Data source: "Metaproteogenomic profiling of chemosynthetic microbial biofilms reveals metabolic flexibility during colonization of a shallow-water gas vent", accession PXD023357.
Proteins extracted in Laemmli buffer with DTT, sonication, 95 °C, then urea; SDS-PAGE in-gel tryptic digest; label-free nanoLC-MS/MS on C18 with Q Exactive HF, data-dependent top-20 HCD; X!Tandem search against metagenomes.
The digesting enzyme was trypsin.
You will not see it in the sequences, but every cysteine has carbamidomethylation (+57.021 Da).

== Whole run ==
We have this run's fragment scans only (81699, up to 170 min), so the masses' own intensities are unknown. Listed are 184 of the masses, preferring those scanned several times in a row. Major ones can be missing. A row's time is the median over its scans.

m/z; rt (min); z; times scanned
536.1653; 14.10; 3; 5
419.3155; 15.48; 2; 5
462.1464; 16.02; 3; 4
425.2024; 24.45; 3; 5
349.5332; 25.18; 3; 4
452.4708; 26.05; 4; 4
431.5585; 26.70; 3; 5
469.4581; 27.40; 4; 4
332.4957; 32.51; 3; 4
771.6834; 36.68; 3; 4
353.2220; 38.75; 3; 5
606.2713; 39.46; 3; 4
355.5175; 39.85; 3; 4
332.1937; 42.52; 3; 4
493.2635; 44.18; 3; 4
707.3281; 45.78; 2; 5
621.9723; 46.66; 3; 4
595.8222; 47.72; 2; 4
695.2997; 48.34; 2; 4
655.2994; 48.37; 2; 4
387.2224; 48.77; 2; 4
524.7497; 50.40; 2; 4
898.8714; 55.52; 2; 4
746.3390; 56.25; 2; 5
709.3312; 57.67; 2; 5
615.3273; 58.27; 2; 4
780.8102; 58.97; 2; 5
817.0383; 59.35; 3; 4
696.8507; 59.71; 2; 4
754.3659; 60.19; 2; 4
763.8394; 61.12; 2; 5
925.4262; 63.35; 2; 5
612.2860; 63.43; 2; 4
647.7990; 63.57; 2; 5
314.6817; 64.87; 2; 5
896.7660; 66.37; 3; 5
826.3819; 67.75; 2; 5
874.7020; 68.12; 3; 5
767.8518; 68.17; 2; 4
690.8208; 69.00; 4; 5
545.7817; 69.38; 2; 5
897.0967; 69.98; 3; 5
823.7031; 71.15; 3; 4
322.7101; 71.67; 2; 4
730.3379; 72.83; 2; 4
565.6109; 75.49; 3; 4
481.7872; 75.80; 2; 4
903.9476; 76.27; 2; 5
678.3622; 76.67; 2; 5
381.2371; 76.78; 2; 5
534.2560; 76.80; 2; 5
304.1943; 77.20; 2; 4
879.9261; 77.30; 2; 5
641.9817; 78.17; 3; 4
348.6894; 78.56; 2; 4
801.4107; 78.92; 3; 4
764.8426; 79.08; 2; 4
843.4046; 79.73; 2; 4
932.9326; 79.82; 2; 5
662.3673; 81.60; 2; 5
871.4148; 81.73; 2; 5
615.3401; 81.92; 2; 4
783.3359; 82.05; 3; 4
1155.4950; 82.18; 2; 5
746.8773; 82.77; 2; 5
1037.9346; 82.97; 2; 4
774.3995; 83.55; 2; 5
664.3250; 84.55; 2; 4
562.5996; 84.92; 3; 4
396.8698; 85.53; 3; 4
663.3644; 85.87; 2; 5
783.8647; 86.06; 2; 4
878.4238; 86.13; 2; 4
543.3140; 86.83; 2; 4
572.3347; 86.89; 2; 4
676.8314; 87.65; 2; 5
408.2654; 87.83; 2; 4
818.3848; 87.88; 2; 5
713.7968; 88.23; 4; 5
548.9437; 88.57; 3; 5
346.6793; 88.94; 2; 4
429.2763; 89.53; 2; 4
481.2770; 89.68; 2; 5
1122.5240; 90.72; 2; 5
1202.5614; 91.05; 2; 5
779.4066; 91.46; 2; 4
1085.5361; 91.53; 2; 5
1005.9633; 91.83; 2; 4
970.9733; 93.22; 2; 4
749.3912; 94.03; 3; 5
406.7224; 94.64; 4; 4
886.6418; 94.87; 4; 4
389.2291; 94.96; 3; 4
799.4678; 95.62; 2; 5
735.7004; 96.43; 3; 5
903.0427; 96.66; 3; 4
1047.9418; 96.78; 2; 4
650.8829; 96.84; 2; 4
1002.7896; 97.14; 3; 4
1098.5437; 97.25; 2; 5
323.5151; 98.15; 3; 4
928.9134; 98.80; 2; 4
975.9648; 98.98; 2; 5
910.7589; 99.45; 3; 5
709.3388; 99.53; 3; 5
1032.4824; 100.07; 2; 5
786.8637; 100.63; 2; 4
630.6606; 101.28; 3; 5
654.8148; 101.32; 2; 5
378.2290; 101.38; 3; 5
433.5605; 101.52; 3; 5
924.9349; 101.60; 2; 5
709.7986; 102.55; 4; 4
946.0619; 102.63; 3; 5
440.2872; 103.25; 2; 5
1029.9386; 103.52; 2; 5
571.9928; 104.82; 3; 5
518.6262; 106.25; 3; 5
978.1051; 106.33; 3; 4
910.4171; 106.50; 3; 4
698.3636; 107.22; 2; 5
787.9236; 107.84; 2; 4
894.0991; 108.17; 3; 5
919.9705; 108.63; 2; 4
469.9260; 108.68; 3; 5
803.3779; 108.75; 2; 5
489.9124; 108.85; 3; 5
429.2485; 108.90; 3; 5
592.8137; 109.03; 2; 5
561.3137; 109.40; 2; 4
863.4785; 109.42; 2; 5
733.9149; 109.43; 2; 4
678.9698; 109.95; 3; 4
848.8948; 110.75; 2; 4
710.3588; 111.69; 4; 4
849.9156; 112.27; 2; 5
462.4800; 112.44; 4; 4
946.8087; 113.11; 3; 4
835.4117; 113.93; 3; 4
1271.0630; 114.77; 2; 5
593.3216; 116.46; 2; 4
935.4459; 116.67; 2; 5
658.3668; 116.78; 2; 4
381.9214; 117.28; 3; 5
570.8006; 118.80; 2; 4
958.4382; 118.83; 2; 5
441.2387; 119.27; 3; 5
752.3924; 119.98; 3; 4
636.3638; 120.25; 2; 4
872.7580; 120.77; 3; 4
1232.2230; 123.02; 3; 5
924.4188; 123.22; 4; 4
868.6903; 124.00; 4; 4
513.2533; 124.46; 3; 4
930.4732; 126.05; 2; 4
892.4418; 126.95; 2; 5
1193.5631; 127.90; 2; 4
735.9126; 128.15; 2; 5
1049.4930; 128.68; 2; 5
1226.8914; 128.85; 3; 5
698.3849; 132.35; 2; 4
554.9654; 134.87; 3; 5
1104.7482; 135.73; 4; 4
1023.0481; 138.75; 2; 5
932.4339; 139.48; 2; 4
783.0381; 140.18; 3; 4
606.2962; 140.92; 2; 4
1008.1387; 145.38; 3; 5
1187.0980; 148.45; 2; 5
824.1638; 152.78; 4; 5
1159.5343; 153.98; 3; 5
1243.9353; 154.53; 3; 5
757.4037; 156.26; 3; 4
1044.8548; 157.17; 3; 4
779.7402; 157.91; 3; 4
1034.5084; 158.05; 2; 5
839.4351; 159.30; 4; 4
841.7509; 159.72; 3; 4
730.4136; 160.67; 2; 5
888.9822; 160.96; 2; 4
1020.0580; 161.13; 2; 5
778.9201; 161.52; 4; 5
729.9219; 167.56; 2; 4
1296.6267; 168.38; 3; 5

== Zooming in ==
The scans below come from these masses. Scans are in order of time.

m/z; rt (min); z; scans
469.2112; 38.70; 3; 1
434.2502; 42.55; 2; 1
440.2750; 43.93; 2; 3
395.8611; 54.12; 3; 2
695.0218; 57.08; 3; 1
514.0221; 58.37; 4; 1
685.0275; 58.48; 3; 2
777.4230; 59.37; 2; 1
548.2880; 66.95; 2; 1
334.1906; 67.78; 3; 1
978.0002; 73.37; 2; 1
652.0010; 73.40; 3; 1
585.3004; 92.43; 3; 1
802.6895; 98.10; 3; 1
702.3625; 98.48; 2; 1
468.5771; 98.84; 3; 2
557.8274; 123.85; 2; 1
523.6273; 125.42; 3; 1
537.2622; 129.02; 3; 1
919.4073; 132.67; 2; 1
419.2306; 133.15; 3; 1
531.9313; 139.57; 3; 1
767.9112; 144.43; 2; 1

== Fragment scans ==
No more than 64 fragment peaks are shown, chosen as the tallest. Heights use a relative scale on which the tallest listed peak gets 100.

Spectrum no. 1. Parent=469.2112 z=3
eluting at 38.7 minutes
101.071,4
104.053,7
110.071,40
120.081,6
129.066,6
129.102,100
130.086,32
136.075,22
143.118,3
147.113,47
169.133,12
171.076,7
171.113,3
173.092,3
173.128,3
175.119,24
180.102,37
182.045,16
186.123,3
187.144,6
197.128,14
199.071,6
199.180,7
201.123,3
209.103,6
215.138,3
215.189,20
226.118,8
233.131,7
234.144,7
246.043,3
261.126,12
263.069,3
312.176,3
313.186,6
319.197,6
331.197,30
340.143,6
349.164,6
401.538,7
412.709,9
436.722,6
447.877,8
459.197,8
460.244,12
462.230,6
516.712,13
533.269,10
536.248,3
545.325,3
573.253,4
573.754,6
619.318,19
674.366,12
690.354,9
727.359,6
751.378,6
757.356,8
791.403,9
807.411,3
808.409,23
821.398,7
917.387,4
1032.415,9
Assignment: LM[Oxidation]IDCSHANSNK
Assignment confidence: high, 99%
Fragment assignments:
129.102	y1-H2O
147.113	y1
110.071	imm H
130.086	y1-NH3
197.128	b2-CH4SO
516.712	y9++
261.126	b2
533.269	y5
1032.415	y9
757.356	y7
447.877	prec-CH4SO+++
459.197	y8++
233.131	a2
104.053	imm M
462.230	y4
917.387	y8
573.253	y10++

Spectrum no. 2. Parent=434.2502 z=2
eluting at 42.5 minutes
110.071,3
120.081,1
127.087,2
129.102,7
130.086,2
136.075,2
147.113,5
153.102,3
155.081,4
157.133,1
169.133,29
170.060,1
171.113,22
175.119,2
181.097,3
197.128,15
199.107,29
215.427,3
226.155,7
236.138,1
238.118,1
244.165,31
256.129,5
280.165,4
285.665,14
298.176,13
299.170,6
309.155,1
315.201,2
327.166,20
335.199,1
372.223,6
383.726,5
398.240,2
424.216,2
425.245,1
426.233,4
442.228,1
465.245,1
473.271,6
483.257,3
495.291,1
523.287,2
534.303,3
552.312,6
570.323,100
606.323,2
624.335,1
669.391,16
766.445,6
Assignment: TPVPTGAPK
Assignment confidence: high, 99%
Fragment assignments:
570.323	y6
244.165	y2
169.133	int PV-CO
199.107	b2
171.113	a2
327.166	int PTGA
669.391	y7
197.128	int PV
285.665	y6++
298.176	b3
129.102	y1-H2O
226.155	y2-H2O
372.223	y4
473.271	y5
552.312	y6-H2O
766.445	y8
383.726	y8++
147.113	y1
256.129	int PTG
280.165	b3-H2O
181.097	b2-H2O
130.086	y1-NH3
523.287	int PVPTGA
315.201	y3
424.216	int PTGAP
606.323	b7-H2O
238.118	int PTG-H2O
335.199	y7++
425.245	prec-H2O++
624.335	b7

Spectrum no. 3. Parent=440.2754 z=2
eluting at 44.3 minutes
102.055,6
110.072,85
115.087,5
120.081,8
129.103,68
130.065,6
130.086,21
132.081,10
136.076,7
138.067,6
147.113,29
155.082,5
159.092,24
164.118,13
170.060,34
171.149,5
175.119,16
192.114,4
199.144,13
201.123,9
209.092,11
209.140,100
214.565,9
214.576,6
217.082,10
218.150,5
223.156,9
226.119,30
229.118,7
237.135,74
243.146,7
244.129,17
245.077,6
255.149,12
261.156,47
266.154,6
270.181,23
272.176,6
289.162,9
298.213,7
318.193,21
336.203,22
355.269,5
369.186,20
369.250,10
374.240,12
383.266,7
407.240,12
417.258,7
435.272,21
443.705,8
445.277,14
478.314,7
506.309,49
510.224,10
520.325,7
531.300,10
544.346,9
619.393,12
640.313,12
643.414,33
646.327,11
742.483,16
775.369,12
Assignment: HVVVAINK
Assignment confidence: high, 99%
Fragment assignments:
209.140	a2
110.072	imm H
237.135	b2
129.103	y1-H2O
506.309	b5
261.156	y2
643.414	y6
147.113	y1
270.181	int VVA
336.203	b3
435.272	b4
318.193	b3-H2O
130.086	y1-NH3
244.129	y2-NH3
742.483	y7
445.277	y4
199.144	int VV
374.240	y3
619.393	b6
369.250	int VVVA
544.346	y5
298.213	int VVV
383.266	int VVAI
478.314	a5
243.146	y2-H2O
417.258	b4-H2O
171.149	int VV-CO

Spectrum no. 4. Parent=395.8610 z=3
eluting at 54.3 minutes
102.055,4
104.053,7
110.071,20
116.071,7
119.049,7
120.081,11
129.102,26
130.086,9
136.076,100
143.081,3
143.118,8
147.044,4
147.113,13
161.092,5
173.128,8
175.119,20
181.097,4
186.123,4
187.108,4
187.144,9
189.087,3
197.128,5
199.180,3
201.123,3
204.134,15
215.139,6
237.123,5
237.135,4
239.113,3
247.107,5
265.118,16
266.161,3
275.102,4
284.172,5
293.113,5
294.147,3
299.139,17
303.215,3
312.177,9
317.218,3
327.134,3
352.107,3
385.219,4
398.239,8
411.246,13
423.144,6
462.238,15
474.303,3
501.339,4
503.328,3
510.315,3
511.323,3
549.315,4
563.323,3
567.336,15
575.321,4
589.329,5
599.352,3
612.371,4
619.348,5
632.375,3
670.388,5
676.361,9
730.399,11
Assignment: YYEYGVVHR
Assignment confidence: high, 99%
Fragment assignments:
136.076	imm Y
110.071	imm H
175.119	y1
299.139	a2
265.118	int YE-CO
567.336	y5
411.246	y3
730.399	y6
312.177	y2
284.172	y5++
293.113	int YE
237.135	int VH
102.055	imm E
275.102	int YE-H2O
510.315	y4
327.134	b2

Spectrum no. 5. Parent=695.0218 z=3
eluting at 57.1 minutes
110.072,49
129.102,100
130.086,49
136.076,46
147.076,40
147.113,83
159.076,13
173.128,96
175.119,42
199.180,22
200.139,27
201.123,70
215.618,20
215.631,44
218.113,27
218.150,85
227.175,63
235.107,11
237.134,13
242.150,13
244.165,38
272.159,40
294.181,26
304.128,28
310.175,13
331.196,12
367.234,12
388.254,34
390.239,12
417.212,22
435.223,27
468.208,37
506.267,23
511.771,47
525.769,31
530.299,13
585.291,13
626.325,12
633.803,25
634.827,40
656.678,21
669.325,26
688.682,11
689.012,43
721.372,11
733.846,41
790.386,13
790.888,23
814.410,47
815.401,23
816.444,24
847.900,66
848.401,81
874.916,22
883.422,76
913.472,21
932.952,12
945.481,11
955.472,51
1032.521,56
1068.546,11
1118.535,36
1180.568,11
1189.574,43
Assignment: DAIKDRDVHSEAELDAVAK as its M+1 isotope
Assignment confidence: high, 99%
Fragment assignments:
129.102	y1-H2O
218.150	y2
147.113	y1
848.401	b15++ isotope
883.422	b16++
201.123	y2-NH3
847.900	b15++
1032.521	y10
110.072	imm H
130.086	y1-NH3
814.410	b7
689.012	prec-NH3+++
733.846	b13++
634.827	y12++
272.159	a3
388.254	y4
525.769	b9++
200.139	y2-H2O
669.325	b12++
633.803	b11++
816.444	y8
790.888	b14++ isotope
913.472	b8
242.150	int AVA
790.386	b14++
585.291	y11++
237.134	int VH
159.076	a2
932.952	b17++
688.682	prec-H2O+++
945.481	y9

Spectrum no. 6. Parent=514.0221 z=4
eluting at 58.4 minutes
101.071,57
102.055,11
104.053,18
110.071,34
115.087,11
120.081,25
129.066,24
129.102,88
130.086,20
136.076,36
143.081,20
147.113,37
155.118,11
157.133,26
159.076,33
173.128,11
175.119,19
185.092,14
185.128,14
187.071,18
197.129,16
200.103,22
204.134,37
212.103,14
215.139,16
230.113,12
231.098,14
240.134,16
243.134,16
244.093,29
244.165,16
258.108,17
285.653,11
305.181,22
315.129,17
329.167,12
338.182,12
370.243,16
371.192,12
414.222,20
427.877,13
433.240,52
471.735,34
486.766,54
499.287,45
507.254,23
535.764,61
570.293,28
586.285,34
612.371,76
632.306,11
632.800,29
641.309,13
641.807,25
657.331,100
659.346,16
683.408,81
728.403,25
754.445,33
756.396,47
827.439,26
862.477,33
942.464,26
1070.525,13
Assignment: KQIEIAAQTGADAVSHGATGK
Assignment confidence: high, 99%
Fragment assignments:
657.331	y7
129.102	y1-H2O
683.408	b6
612.371	b5
535.764	y12++
101.071	imm Q
433.240	y5
756.396	y8
499.287	b4
147.113	y1
204.134	y2
471.735	y10++
586.285	y13++
110.071	imm H
754.445	b7
159.076	int TG
244.093	int GAD
570.293	y6
942.464	y10
827.439	y9
157.133	int IA-CO
641.807	y14-NH3++
120.081	b2-H2O++
129.066	int GA
507.254	y11++
200.103	int AQ
305.181	y3
130.086	y1-NH3
414.222	y9++
143.081	int AA
187.071	int AD
315.129	int GADA
258.108	int ADA
215.139	int IE-CO
240.134	b2-NH3
243.134	int IE
370.243	b3
212.103	int QT-H2O
185.128	int IA
641.309	y14-H2O++
1070.525	y12
329.167	y7++
230.113	int QT
371.192	int QIE
102.055	imm E
285.653	y6++
115.087	int AA-CO

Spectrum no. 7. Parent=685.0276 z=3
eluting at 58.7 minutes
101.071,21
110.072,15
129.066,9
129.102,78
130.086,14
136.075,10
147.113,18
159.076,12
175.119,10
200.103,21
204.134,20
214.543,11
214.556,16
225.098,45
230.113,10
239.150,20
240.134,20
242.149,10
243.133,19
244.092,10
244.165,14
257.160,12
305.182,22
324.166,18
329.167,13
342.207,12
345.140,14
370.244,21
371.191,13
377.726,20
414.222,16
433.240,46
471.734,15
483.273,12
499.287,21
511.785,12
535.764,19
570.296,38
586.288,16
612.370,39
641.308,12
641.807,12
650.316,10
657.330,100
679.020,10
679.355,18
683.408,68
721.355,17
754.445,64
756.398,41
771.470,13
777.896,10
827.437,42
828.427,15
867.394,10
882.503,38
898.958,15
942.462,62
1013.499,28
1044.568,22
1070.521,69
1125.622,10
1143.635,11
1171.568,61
Same neutral mass as scan 6, at another charge and at about the same time. Shared peaks include scan 6's y8, y9, y9++, y10, y10++, y12, y12++ and y13++.
Assignment: KQIEIAAQTGADAVSHGATGK
Assignment confidence: high, 99%
Fragment assignments:
657.330	y7
129.102	y1-H2O
1070.521	y12
683.408	b6
754.445	b7
942.462	y10
1171.568	y13
433.240	y5
225.098	int SH
827.437	y9
756.398	y8
612.370	b5
882.503	b8
570.296	y6
1013.499	y11
305.182	y3
370.244	b3
101.071	imm Q
499.287	b4
200.103	int AQ
377.726	b7++
240.134	b2-NH3
239.150	b2-H2O
204.134	y2
535.764	y12++
243.133	int IE
679.355	prec-NH3+++
147.113	y1
324.166	int VSH
721.355	y16++
414.222	y9++
586.288	y13++
898.958	y19++
110.072	imm H
471.734	y10++
345.140	int TGAD
130.086	y1-NH3
329.167	y7++
371.191	int QIE
511.785	b10-H2O++
483.273	b9-H2O++
342.207	b6++
641.807	y14-NH3++
159.076	int TG
641.308	y14-H2O++
257.160	b2
650.316	y14++
242.149	int QI
244.092	int GAD
679.020	prec-H2O+++
230.113	int QT
777.896	y17++
129.066	int GA

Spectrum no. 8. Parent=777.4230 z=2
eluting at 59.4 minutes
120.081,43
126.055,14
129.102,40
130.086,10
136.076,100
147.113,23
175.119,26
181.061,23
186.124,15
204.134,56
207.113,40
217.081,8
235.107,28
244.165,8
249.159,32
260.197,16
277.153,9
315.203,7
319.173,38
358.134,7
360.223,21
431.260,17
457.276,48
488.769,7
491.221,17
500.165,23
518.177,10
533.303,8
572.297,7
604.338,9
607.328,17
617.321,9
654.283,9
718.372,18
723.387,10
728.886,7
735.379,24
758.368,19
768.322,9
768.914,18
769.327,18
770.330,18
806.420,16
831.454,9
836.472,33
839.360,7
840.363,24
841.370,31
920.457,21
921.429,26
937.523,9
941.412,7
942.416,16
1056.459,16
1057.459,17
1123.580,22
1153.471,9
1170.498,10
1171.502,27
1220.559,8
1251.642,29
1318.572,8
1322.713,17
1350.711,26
Assignment: RQNNPILTGEAGVGK
Assignment confidence: high, 99%
Fragment assignments:
204.134	y2
129.102	y1-H2O
836.472	b7
1251.642	b12
1350.711	b13
147.113	y1
1123.580	b10
360.223	y4
718.372	y8
768.914	prec-NH3++
431.260	y5
1322.713	a13
186.124	y2-H2O
130.086	y1-NH3
723.387	b6
617.321	y7
937.523	b8
831.454	y9
488.769	b9-H2O++

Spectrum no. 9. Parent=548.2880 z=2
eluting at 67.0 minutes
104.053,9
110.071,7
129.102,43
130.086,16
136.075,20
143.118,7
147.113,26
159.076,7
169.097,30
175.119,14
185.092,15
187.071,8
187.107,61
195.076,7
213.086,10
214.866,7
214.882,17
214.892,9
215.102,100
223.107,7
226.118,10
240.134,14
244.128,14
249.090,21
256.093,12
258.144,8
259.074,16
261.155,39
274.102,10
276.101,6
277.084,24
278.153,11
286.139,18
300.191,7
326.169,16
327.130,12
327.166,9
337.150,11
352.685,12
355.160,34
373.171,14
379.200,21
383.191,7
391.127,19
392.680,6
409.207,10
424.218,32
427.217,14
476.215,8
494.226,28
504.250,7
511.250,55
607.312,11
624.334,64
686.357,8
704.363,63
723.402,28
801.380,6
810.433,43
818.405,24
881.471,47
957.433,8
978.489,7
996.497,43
Assignment: VDASVLSYNK
Assignment confidence: high, 99%
Fragment assignments:
215.102	b2
624.334	y5
187.107	a2
511.250	y4
881.471	y8
996.497	y9
129.102	y1-H2O
810.433	y7
261.155	y2
355.160	b4-H2O
424.218	y3
494.226	y4-NH3
723.402	y6
147.113	y1
136.075	imm Y
286.139	b3
130.086	y1-NH3
373.171	b4
244.128	y2-NH3
256.093	int DAS-H2O
607.312	y5-NH3
274.102	int DAS
187.071	int DA
258.144	a3
159.076	int AS
978.489	y9-H2O
300.191	int SVL

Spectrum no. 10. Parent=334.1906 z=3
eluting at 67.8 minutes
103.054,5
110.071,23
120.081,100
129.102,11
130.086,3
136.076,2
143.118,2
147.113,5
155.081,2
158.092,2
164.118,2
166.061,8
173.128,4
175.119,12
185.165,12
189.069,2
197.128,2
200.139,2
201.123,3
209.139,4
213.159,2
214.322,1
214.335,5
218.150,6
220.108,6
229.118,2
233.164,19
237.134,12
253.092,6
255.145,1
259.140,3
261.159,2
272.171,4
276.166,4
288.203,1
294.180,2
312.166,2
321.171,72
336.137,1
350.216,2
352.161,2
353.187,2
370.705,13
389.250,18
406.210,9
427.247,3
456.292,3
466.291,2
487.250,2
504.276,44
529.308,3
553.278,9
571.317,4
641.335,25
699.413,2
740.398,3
Assignment: FIVHDLTR
Assignment confidence: high, 98%
Fragment assignments:
120.081	imm F
321.171	y5++
504.276	y4
641.335	y5
110.071	imm H
233.164	a2
389.250	y3
370.705	y6++
175.119	y1
185.165	int IV-CO
237.134	int VH
253.092	int HD
209.139	int VH-CO
276.166	y2
201.123	int DL-CO
740.398	y6
259.140	y2-NH3
427.247	y7++
213.159	int IV
350.216	int IVH
261.159	b2
229.118	int DL
158.092	y1-NH3
487.250	y4-NH3
352.161	int VHD
312.166	y5-H2O++

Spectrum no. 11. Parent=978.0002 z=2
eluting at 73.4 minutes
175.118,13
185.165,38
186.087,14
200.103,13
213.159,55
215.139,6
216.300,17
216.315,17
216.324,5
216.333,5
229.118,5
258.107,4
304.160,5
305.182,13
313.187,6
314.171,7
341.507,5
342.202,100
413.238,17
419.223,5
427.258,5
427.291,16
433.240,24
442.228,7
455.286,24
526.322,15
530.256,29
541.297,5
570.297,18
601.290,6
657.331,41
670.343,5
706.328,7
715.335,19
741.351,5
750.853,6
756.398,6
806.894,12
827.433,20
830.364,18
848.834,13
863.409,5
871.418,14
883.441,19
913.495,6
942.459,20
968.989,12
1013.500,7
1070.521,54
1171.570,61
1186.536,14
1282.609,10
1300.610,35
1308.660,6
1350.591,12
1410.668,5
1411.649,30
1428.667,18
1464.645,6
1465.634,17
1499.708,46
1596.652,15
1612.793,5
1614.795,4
Assignment: LVEIANETGADAISHGATGK as its M+1 isotope
Assignment confidence: fairly high, 90%
Fragment assignments:
342.202	b3
213.159	b2
1499.708	y16
657.331	y7
185.165	a2
1411.649	y15-NH3
433.240	y5
455.286	b4
570.297	y6
1428.667	y15
413.238	int VEIA
427.291	a4
526.322	b5
186.087	int AN
871.418	y18++
305.182	y3
968.989	prec-NH3++
806.894	y17++
706.328	y15-NH3++
314.171	int EIA
741.351	y16-H2O++
229.118	int VE
1612.793	y17
1410.668	y15-H2O
258.107	int ADA

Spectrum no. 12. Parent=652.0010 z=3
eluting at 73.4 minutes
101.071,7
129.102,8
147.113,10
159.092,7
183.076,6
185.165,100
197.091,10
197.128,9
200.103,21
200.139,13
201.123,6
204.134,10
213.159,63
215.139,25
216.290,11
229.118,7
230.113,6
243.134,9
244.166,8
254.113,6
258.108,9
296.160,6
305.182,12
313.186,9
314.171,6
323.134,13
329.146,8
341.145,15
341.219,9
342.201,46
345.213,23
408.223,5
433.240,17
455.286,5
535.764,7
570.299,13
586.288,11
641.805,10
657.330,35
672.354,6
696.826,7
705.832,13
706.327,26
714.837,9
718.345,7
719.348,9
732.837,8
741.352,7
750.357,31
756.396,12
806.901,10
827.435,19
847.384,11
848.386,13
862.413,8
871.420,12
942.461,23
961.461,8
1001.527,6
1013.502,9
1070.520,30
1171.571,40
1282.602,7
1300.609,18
Assignment: LVEIANETGADAISHGATGK
Assignment confidence: high, 98%
Fragment assignments:
185.165	a2
213.159	b2
342.201	b3
657.330	y7
750.357	y16++
706.327	y15-NH3++
215.139	int EI-CO
433.240	y5
570.299	y6
705.832	y15-H2O++
871.420	y18++
305.182	y3
147.113	y1
204.134	y2
806.901	y17++
714.837	y15++
243.134	int EI
258.108	int ADA
129.102	y1-H2O
862.413	y18-H2O++
229.118	int VE
741.352	y16-H2O++
296.160	int EIA-H2O
201.123	int IS
230.113	int TGA
314.171	int EIA
455.286	b4

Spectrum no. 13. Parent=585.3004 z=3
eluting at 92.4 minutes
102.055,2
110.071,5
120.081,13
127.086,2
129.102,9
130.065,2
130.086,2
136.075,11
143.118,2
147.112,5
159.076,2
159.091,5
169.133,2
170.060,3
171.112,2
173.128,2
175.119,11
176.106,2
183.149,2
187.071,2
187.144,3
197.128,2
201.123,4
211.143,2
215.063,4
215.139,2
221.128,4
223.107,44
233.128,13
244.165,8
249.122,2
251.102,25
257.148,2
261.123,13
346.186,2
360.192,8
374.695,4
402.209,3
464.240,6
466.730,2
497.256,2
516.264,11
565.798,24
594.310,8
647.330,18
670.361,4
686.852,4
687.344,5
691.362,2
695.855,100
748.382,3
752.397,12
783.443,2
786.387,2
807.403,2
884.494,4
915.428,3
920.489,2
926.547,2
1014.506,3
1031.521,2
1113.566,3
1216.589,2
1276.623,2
Assignment: SYIPYVVEQTGRGER
Assignment confidence: high, 99%
Fragment assignments:
695.855	y12++
223.107	a2
251.102	b2
565.798	y10++
647.330	y11++
261.123	int PY
233.128	int PY-CO
752.397	y13++
136.075	imm Y
516.264	y9++
175.119	y1
360.192	int PYV
464.240	y12+++
687.344	y12-NH3++
686.852	y12-H2O++
915.428	y8-NH3
402.209	y7++
1113.566	y10-NH3
466.730	y8++
786.387	y7-NH3
183.149	int IP-CO
187.071	int GE
102.055	imm E
211.143	int IP
159.076	int TG
1031.521	y9
1276.623	y11-NH3

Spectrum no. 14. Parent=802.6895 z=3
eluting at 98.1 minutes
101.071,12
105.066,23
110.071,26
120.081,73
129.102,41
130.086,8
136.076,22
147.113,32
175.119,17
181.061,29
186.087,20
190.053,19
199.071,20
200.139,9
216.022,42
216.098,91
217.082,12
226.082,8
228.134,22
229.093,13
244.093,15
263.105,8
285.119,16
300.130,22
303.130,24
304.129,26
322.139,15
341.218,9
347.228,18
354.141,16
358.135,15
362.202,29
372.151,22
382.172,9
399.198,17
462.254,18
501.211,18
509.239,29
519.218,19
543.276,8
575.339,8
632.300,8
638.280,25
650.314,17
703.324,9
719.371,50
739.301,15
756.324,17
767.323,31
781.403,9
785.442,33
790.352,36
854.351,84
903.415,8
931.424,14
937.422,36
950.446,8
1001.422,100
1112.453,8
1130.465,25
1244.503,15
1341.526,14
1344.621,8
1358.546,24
Assignment: SQSSFLGGGQVNNEFSEKM[Oxidation]SQE
Assignment confidence: fairly high, 90%
Fragment assignments:
1001.422	y8
216.098	b2
854.351	y7
120.081	imm F
937.422	y8-CH4SO
790.352	y7-CH4SO
767.323	y6
304.129	int SSF-H2O
1130.465	y9
638.280	y5
1358.546	y11
303.130	b3
300.130	int GGGQ
228.134	int QV
372.151	b4-H2O
186.087	int GQ
199.071	b2-NH3
519.218	b5-H2O
501.211	y8++
399.198	int GQVN
650.314	b6
285.119	b3-H2O
358.135	int NNE
1244.503	y10
244.093	int NE
322.139	int SSF
931.424	b10-H2O
1341.526	y11-NH3
229.093	int NN
101.071	imm Q
217.082	int SE
200.139	int QV-CO
703.324	y6-CH4SO
226.082	int NE-H2O
632.300	b6-H2O
1112.453	y9-H2O

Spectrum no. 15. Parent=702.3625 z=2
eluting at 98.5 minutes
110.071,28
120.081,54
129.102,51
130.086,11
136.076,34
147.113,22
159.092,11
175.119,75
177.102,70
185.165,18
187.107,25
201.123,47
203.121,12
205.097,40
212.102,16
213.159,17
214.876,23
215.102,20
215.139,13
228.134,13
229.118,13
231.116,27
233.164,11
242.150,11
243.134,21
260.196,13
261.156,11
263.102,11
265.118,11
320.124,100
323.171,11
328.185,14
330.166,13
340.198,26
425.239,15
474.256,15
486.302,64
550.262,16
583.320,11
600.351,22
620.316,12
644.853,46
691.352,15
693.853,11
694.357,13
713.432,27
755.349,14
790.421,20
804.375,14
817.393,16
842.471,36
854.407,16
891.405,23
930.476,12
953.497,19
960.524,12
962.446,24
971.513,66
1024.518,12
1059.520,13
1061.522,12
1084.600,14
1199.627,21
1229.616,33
Assignment: GFDIEELNPNKK
Assignment confidence: high, 99%
Fragment assignments:
320.124	b3
177.102	a2
971.513	y8
486.302	y4
120.081	imm F
129.102	y1-H2O
205.097	b2
842.471	y7
713.432	y6
340.198	int PNK
147.113	y1
600.351	y5
1199.627	y10
953.497	y8-H2O
804.375	b7
1084.600	y9
694.357	prec-NH3++ isotope
693.853	prec-NH3++
583.320	y5-NH3
130.086	y1-NH3

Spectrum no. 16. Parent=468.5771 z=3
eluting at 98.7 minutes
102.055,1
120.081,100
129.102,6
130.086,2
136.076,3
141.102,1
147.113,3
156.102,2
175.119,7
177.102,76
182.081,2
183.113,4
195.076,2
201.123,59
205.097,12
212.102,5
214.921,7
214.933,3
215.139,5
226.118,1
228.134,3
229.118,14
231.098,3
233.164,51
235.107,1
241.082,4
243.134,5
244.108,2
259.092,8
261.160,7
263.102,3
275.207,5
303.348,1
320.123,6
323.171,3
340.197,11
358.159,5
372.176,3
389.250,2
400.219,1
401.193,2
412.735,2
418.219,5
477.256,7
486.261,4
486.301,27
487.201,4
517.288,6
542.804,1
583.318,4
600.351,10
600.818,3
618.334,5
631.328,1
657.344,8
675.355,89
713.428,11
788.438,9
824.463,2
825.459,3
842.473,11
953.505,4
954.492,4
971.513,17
The same neutral mass as scan 15, in a different charge state and at about the same time. Shared peaks include that scan's b2, b3, y1, y4, y5, y6, y7 and y8.
Assignment: GFDIEELNPNKK
Assignment confidence: high, 99%
Fragment assignments:
120.081	imm F
177.102	a2
201.123	int DI-CO
486.301	y4
971.513	y8
229.118	int DI
205.097	b2
340.197	int PNK
842.473	y7
713.428	y6
600.351	y5
259.092	int EE
477.256	y8-H2O++
129.102	y1-H2O
320.123	b3
215.139	int IE-CO
358.159	int DIE
212.102	int NP
275.207	y2
243.134	int IE
583.318	y5-NH3
486.261	y8++
487.201	int DIEE
953.505	y8-H2O
954.492	y8-NH3
241.082	int EE-H2O
263.102	int FD
228.134	int LN
147.113	y1
231.098	int EE-CO
372.176	int IEE
825.459	y7-H2O isotope
824.463	y7-H2O
389.250	y3
412.735	y7-H2O++
130.086	y1-NH3
542.804	y9++
235.107	int FD-CO
102.055	imm E

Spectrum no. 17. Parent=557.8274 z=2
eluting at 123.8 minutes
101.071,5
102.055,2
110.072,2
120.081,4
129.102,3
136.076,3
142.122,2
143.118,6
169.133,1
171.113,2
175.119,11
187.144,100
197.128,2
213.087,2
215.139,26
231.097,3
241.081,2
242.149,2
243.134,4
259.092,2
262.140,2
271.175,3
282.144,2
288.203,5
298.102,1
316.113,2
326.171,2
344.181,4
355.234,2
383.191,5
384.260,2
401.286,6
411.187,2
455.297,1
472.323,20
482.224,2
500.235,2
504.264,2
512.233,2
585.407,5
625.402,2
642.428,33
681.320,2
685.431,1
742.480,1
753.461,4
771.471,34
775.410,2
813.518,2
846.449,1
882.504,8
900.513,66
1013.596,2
Assignment: TLEEGIALLR
Assignment confidence: high, 99%
Fragment assignments:
187.144	a2
900.513	y8
771.471	y7
642.428	y6
215.139	b2
472.323	y4
175.119	y1
882.504	y8-H2O
143.118	int GI-CO
401.286	y3
288.203	y2
585.407	y5
344.181	b3
753.461	y7-H2O
243.134	int LE
271.175	y2-NH3
231.097	int EE-CO
384.260	y3-NH3
241.081	int EE-H2O
259.092	int EE
102.055	imm E
316.113	int EEG
171.113	int GI
242.149	int GIA
625.402	y6-NH3
1013.596	y9
197.128	b2-H2O
326.171	b3-H2O
512.233	b5-H2O
355.234	int GIAL
455.297	y4-NH3
298.102	int EEG-H2O

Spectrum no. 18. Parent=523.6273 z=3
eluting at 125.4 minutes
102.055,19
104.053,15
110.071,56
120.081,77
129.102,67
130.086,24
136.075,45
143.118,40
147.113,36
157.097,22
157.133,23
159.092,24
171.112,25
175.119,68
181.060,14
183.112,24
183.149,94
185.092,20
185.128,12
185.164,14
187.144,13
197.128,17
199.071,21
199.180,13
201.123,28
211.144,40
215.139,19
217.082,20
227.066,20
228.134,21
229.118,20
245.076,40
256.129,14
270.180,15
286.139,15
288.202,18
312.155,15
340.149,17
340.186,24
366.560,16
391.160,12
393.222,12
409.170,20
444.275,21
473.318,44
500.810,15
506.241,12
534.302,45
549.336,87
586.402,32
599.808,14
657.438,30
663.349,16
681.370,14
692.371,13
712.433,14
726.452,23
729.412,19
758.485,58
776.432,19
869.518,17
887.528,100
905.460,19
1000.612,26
Assignment: EDLNPIETALGLKR
Assignment confidence: high, 99%
Fragment assignments:
887.528	y8
549.336	y10++
175.119	y1
758.485	y7
473.318	y4
245.076	b2
586.402	y5
657.438	y6
1000.612	y9
340.186	int PIE
217.082	a2
227.066	b2-H2O
102.055	a1
340.149	b3-H2O
869.518	y8-H2O
500.810	y9++

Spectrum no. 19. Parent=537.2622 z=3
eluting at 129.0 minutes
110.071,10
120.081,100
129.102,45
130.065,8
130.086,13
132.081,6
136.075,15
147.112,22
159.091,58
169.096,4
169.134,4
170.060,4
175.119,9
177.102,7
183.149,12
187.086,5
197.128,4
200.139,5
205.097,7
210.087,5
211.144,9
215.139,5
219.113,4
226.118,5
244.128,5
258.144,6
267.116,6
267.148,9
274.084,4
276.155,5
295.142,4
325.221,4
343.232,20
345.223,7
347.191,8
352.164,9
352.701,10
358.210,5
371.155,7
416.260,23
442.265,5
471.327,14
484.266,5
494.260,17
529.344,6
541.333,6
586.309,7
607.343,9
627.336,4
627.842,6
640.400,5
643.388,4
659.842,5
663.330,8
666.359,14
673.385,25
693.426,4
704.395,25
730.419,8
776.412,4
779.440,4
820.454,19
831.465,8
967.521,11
Assignment: GSM[Oxidation]FGFFFSDKPVK
Assignment confidence: high, 99%
Fragment assignments:
120.081	imm F
129.102	y1-H2O
673.385	y6
147.112	y1
343.232	y3
820.454	y7
471.327	y4
130.086	y1-NH3
967.521	y8
352.164	int FGF
586.309	y10++
659.842	y11++
484.266	y8++
274.084	b3-H2O
325.221	y3-H2O
Likely also present: KLEAVVKDPASDWPLFAEK, 4+, precursor 536.54. Ions: y2 276.155, y3 347.191, b4 442.265, y4 494.260, b5 541.333, y5 607.343, b6 640.400, y6 704.395

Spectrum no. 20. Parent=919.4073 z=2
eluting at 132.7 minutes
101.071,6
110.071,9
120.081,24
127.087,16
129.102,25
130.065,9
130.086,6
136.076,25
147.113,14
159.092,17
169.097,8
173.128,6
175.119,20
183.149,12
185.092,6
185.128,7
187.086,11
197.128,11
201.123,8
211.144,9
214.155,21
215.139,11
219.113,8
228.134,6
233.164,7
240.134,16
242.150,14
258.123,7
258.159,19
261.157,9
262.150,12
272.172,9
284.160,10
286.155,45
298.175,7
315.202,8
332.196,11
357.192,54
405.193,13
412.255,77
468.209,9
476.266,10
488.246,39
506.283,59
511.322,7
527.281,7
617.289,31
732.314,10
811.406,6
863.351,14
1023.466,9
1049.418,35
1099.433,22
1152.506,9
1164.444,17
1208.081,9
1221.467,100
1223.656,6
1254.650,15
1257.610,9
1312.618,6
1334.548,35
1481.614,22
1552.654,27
Assignment: VWAFLGDGEMDEPESR
Assignment confidence: high, 99%
Fragment assignments:
1221.467	y11
357.192	b3
286.155	b2
488.246	y4
1049.418	y9
1334.548	y12
617.289	y5
1552.654	y14
120.081	imm F
1481.614	y13
175.119	y1
258.159	a2
1164.444	y10
159.092	imm W
863.351	y7
405.193	int WAF
262.150	y2
332.196	int AFL
732.314	y6
261.157	int FL
219.113	int AF
258.123	int WA
233.164	int FL-CO

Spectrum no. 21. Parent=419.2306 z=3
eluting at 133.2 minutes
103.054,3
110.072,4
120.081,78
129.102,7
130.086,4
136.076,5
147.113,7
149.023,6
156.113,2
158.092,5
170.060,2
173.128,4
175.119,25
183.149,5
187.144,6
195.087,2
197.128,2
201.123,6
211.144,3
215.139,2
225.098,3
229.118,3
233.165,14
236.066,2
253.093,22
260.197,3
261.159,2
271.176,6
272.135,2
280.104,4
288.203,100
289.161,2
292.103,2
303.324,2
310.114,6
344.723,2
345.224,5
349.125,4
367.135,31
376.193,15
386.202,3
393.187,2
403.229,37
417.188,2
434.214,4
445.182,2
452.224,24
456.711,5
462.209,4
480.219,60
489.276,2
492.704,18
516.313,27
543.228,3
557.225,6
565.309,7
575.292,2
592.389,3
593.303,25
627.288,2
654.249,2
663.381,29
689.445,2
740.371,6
Assignment: DHGGLIFIDLR
Assignment confidence: fairly high, 85%
Could also be: DHGGIIFIDLR (very low, 15%)
Fragment assignments, assuming the first:
288.203	y2
120.081	imm F
480.219	b5
403.229	y3
367.135	b4
663.381	y5
516.313	y4
175.119	y1
593.303	b6
452.224	a5
253.093	b2
233.165	int IF-CO
565.309	a6
201.123	int ID-CO
740.371	b7
310.114	b3
271.176	y2-NH3
158.092	y1-NH3
462.209	b5-H2O
110.072	imm H
349.125	b4-H2O
229.118	int ID
386.202	y3-NH3
225.098	a2
261.159	int IF
195.087	int HG
575.292	b6-H2O
292.103	b3-H2O

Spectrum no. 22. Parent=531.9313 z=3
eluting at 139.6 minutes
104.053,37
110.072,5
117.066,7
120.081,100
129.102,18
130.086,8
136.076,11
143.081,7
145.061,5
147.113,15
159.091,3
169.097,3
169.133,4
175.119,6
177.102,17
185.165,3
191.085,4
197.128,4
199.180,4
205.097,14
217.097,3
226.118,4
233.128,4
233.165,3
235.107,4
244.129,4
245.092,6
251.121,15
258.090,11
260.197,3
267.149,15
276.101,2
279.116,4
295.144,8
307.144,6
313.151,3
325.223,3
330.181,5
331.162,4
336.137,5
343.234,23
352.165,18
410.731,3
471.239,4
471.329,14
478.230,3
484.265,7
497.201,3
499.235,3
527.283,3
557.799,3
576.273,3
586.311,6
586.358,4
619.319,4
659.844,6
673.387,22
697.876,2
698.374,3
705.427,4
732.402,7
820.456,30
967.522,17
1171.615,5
Relative to scan 19, the neutral mass is about 15.99 Da lighter. Shared peaks include that scan's y3, y4, y6, y7, y8, y8++, y10++ and y11++.
Assignment: GSMFGFFFSDKPVK
Assignment confidence: high, 99%
Fragment assignments:
120.081	imm F
104.053	imm M
820.456	y7
343.234	y3
673.387	y6
352.165	int FGF
129.102	y1-H2O
967.522	y8
177.102	int FG-CO
251.121	int MF-CO
267.149	int FF-CO
147.113	y1
205.097	int FG
471.329	y4
258.090	b3-H2O
130.086	y1-NH3
295.144	int FF
117.066	a2
484.265	y8++
586.311	y10++
659.844	y11++
145.061	b2
1171.615	y10
336.137	int MFG
197.128	int PV
331.162	int SDK
586.358	y5
244.129	int DK
169.133	int PV-CO
279.116	int MF
235.107	int FS
217.097	int FS-H2O
478.230	int FSDK
325.223	y3-H2O
499.235	int FGFF
497.201	int FFSD
557.799	y9++
410.731	y7++
313.151	int SDK-H2O
276.101	b3

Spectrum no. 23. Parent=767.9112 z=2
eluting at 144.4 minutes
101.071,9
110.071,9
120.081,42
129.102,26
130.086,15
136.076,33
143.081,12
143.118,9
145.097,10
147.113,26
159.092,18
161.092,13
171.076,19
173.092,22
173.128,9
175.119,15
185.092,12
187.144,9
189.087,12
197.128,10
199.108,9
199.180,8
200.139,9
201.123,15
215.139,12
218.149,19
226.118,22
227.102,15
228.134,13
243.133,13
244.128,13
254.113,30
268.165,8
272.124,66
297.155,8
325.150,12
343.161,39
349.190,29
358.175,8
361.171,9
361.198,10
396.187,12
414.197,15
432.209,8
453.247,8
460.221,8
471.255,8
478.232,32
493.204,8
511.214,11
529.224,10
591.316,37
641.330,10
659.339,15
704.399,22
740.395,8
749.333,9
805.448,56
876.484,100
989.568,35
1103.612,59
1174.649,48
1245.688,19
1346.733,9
Assignment: STTAANLATILEMAK
Assignment confidence: high, 99%
Fragment assignments:
876.484	y8
272.124	b3-H2O
1103.612	y10
805.448	y7
1174.649	y11
343.161	b4-H2O
591.316	y5
989.568	y9
478.232	y4
349.190	y3
129.102	y1-H2O
147.113	y1
173.092	int TA
704.399	y6
226.118	int TAA-H2O
171.076	b2-H2O
1245.688	y12
218.149	y2
414.197	b5-H2O
201.123	y2-NH3
659.339	b7
130.086	y1-NH3
228.134	int NL
244.128	int TAA
161.092	a2
243.133	int LE
189.087	b2
143.081	int AA
215.139	int TI
145.097	int TA-CO
641.330	b7-H2O
197.128	int TI-H2O
529.224	b6-NH3
1346.733	y13
200.139	y2-H2O
187.144	int TI-CO
361.171	b4
358.175	int TAAN
432.209	b5
460.221	y4-H2O

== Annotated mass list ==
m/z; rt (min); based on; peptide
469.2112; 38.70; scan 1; LM[Oxidation]IDCSHANSNK
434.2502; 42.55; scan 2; TPVPTGAPK
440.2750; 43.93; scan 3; HVVVAINK
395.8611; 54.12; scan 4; YYEYGVVHR
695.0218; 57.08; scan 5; DAIKDRDVHSEAELDAVAK as its M+1 isotope
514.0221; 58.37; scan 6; KQIEIAAQTGADAVSHGATGK
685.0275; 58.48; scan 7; KQIEIAAQTGADAVSHGATGK
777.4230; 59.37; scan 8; RQNNPILTGEAGVGK
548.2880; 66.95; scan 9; VDASVLSYNK
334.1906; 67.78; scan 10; FIVHDLTR
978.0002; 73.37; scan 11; LVEIANETGADAISHGATGK as its M+1 isotope
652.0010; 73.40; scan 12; LVEIANETGADAISHGATGK
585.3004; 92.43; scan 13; SYIPYVVEQTGRGER
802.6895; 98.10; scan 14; SQSSFLGGGQVNNEFSEKM[Oxidation]SQE
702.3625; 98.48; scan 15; GFDIEELNPNKK
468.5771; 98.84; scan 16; GFDIEELNPNKK
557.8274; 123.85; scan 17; TLEEGIALLR
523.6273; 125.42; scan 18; EDLNPIETALGLKR
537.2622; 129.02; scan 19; GSM[Oxidation]FGFFFSDKPVK
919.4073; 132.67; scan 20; VWAFLGDGEMDEPESR
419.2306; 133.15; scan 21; DHGGLIFIDLR
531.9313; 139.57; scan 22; GSMFGFFFSDKPVK
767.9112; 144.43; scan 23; STTAANLATILEMAK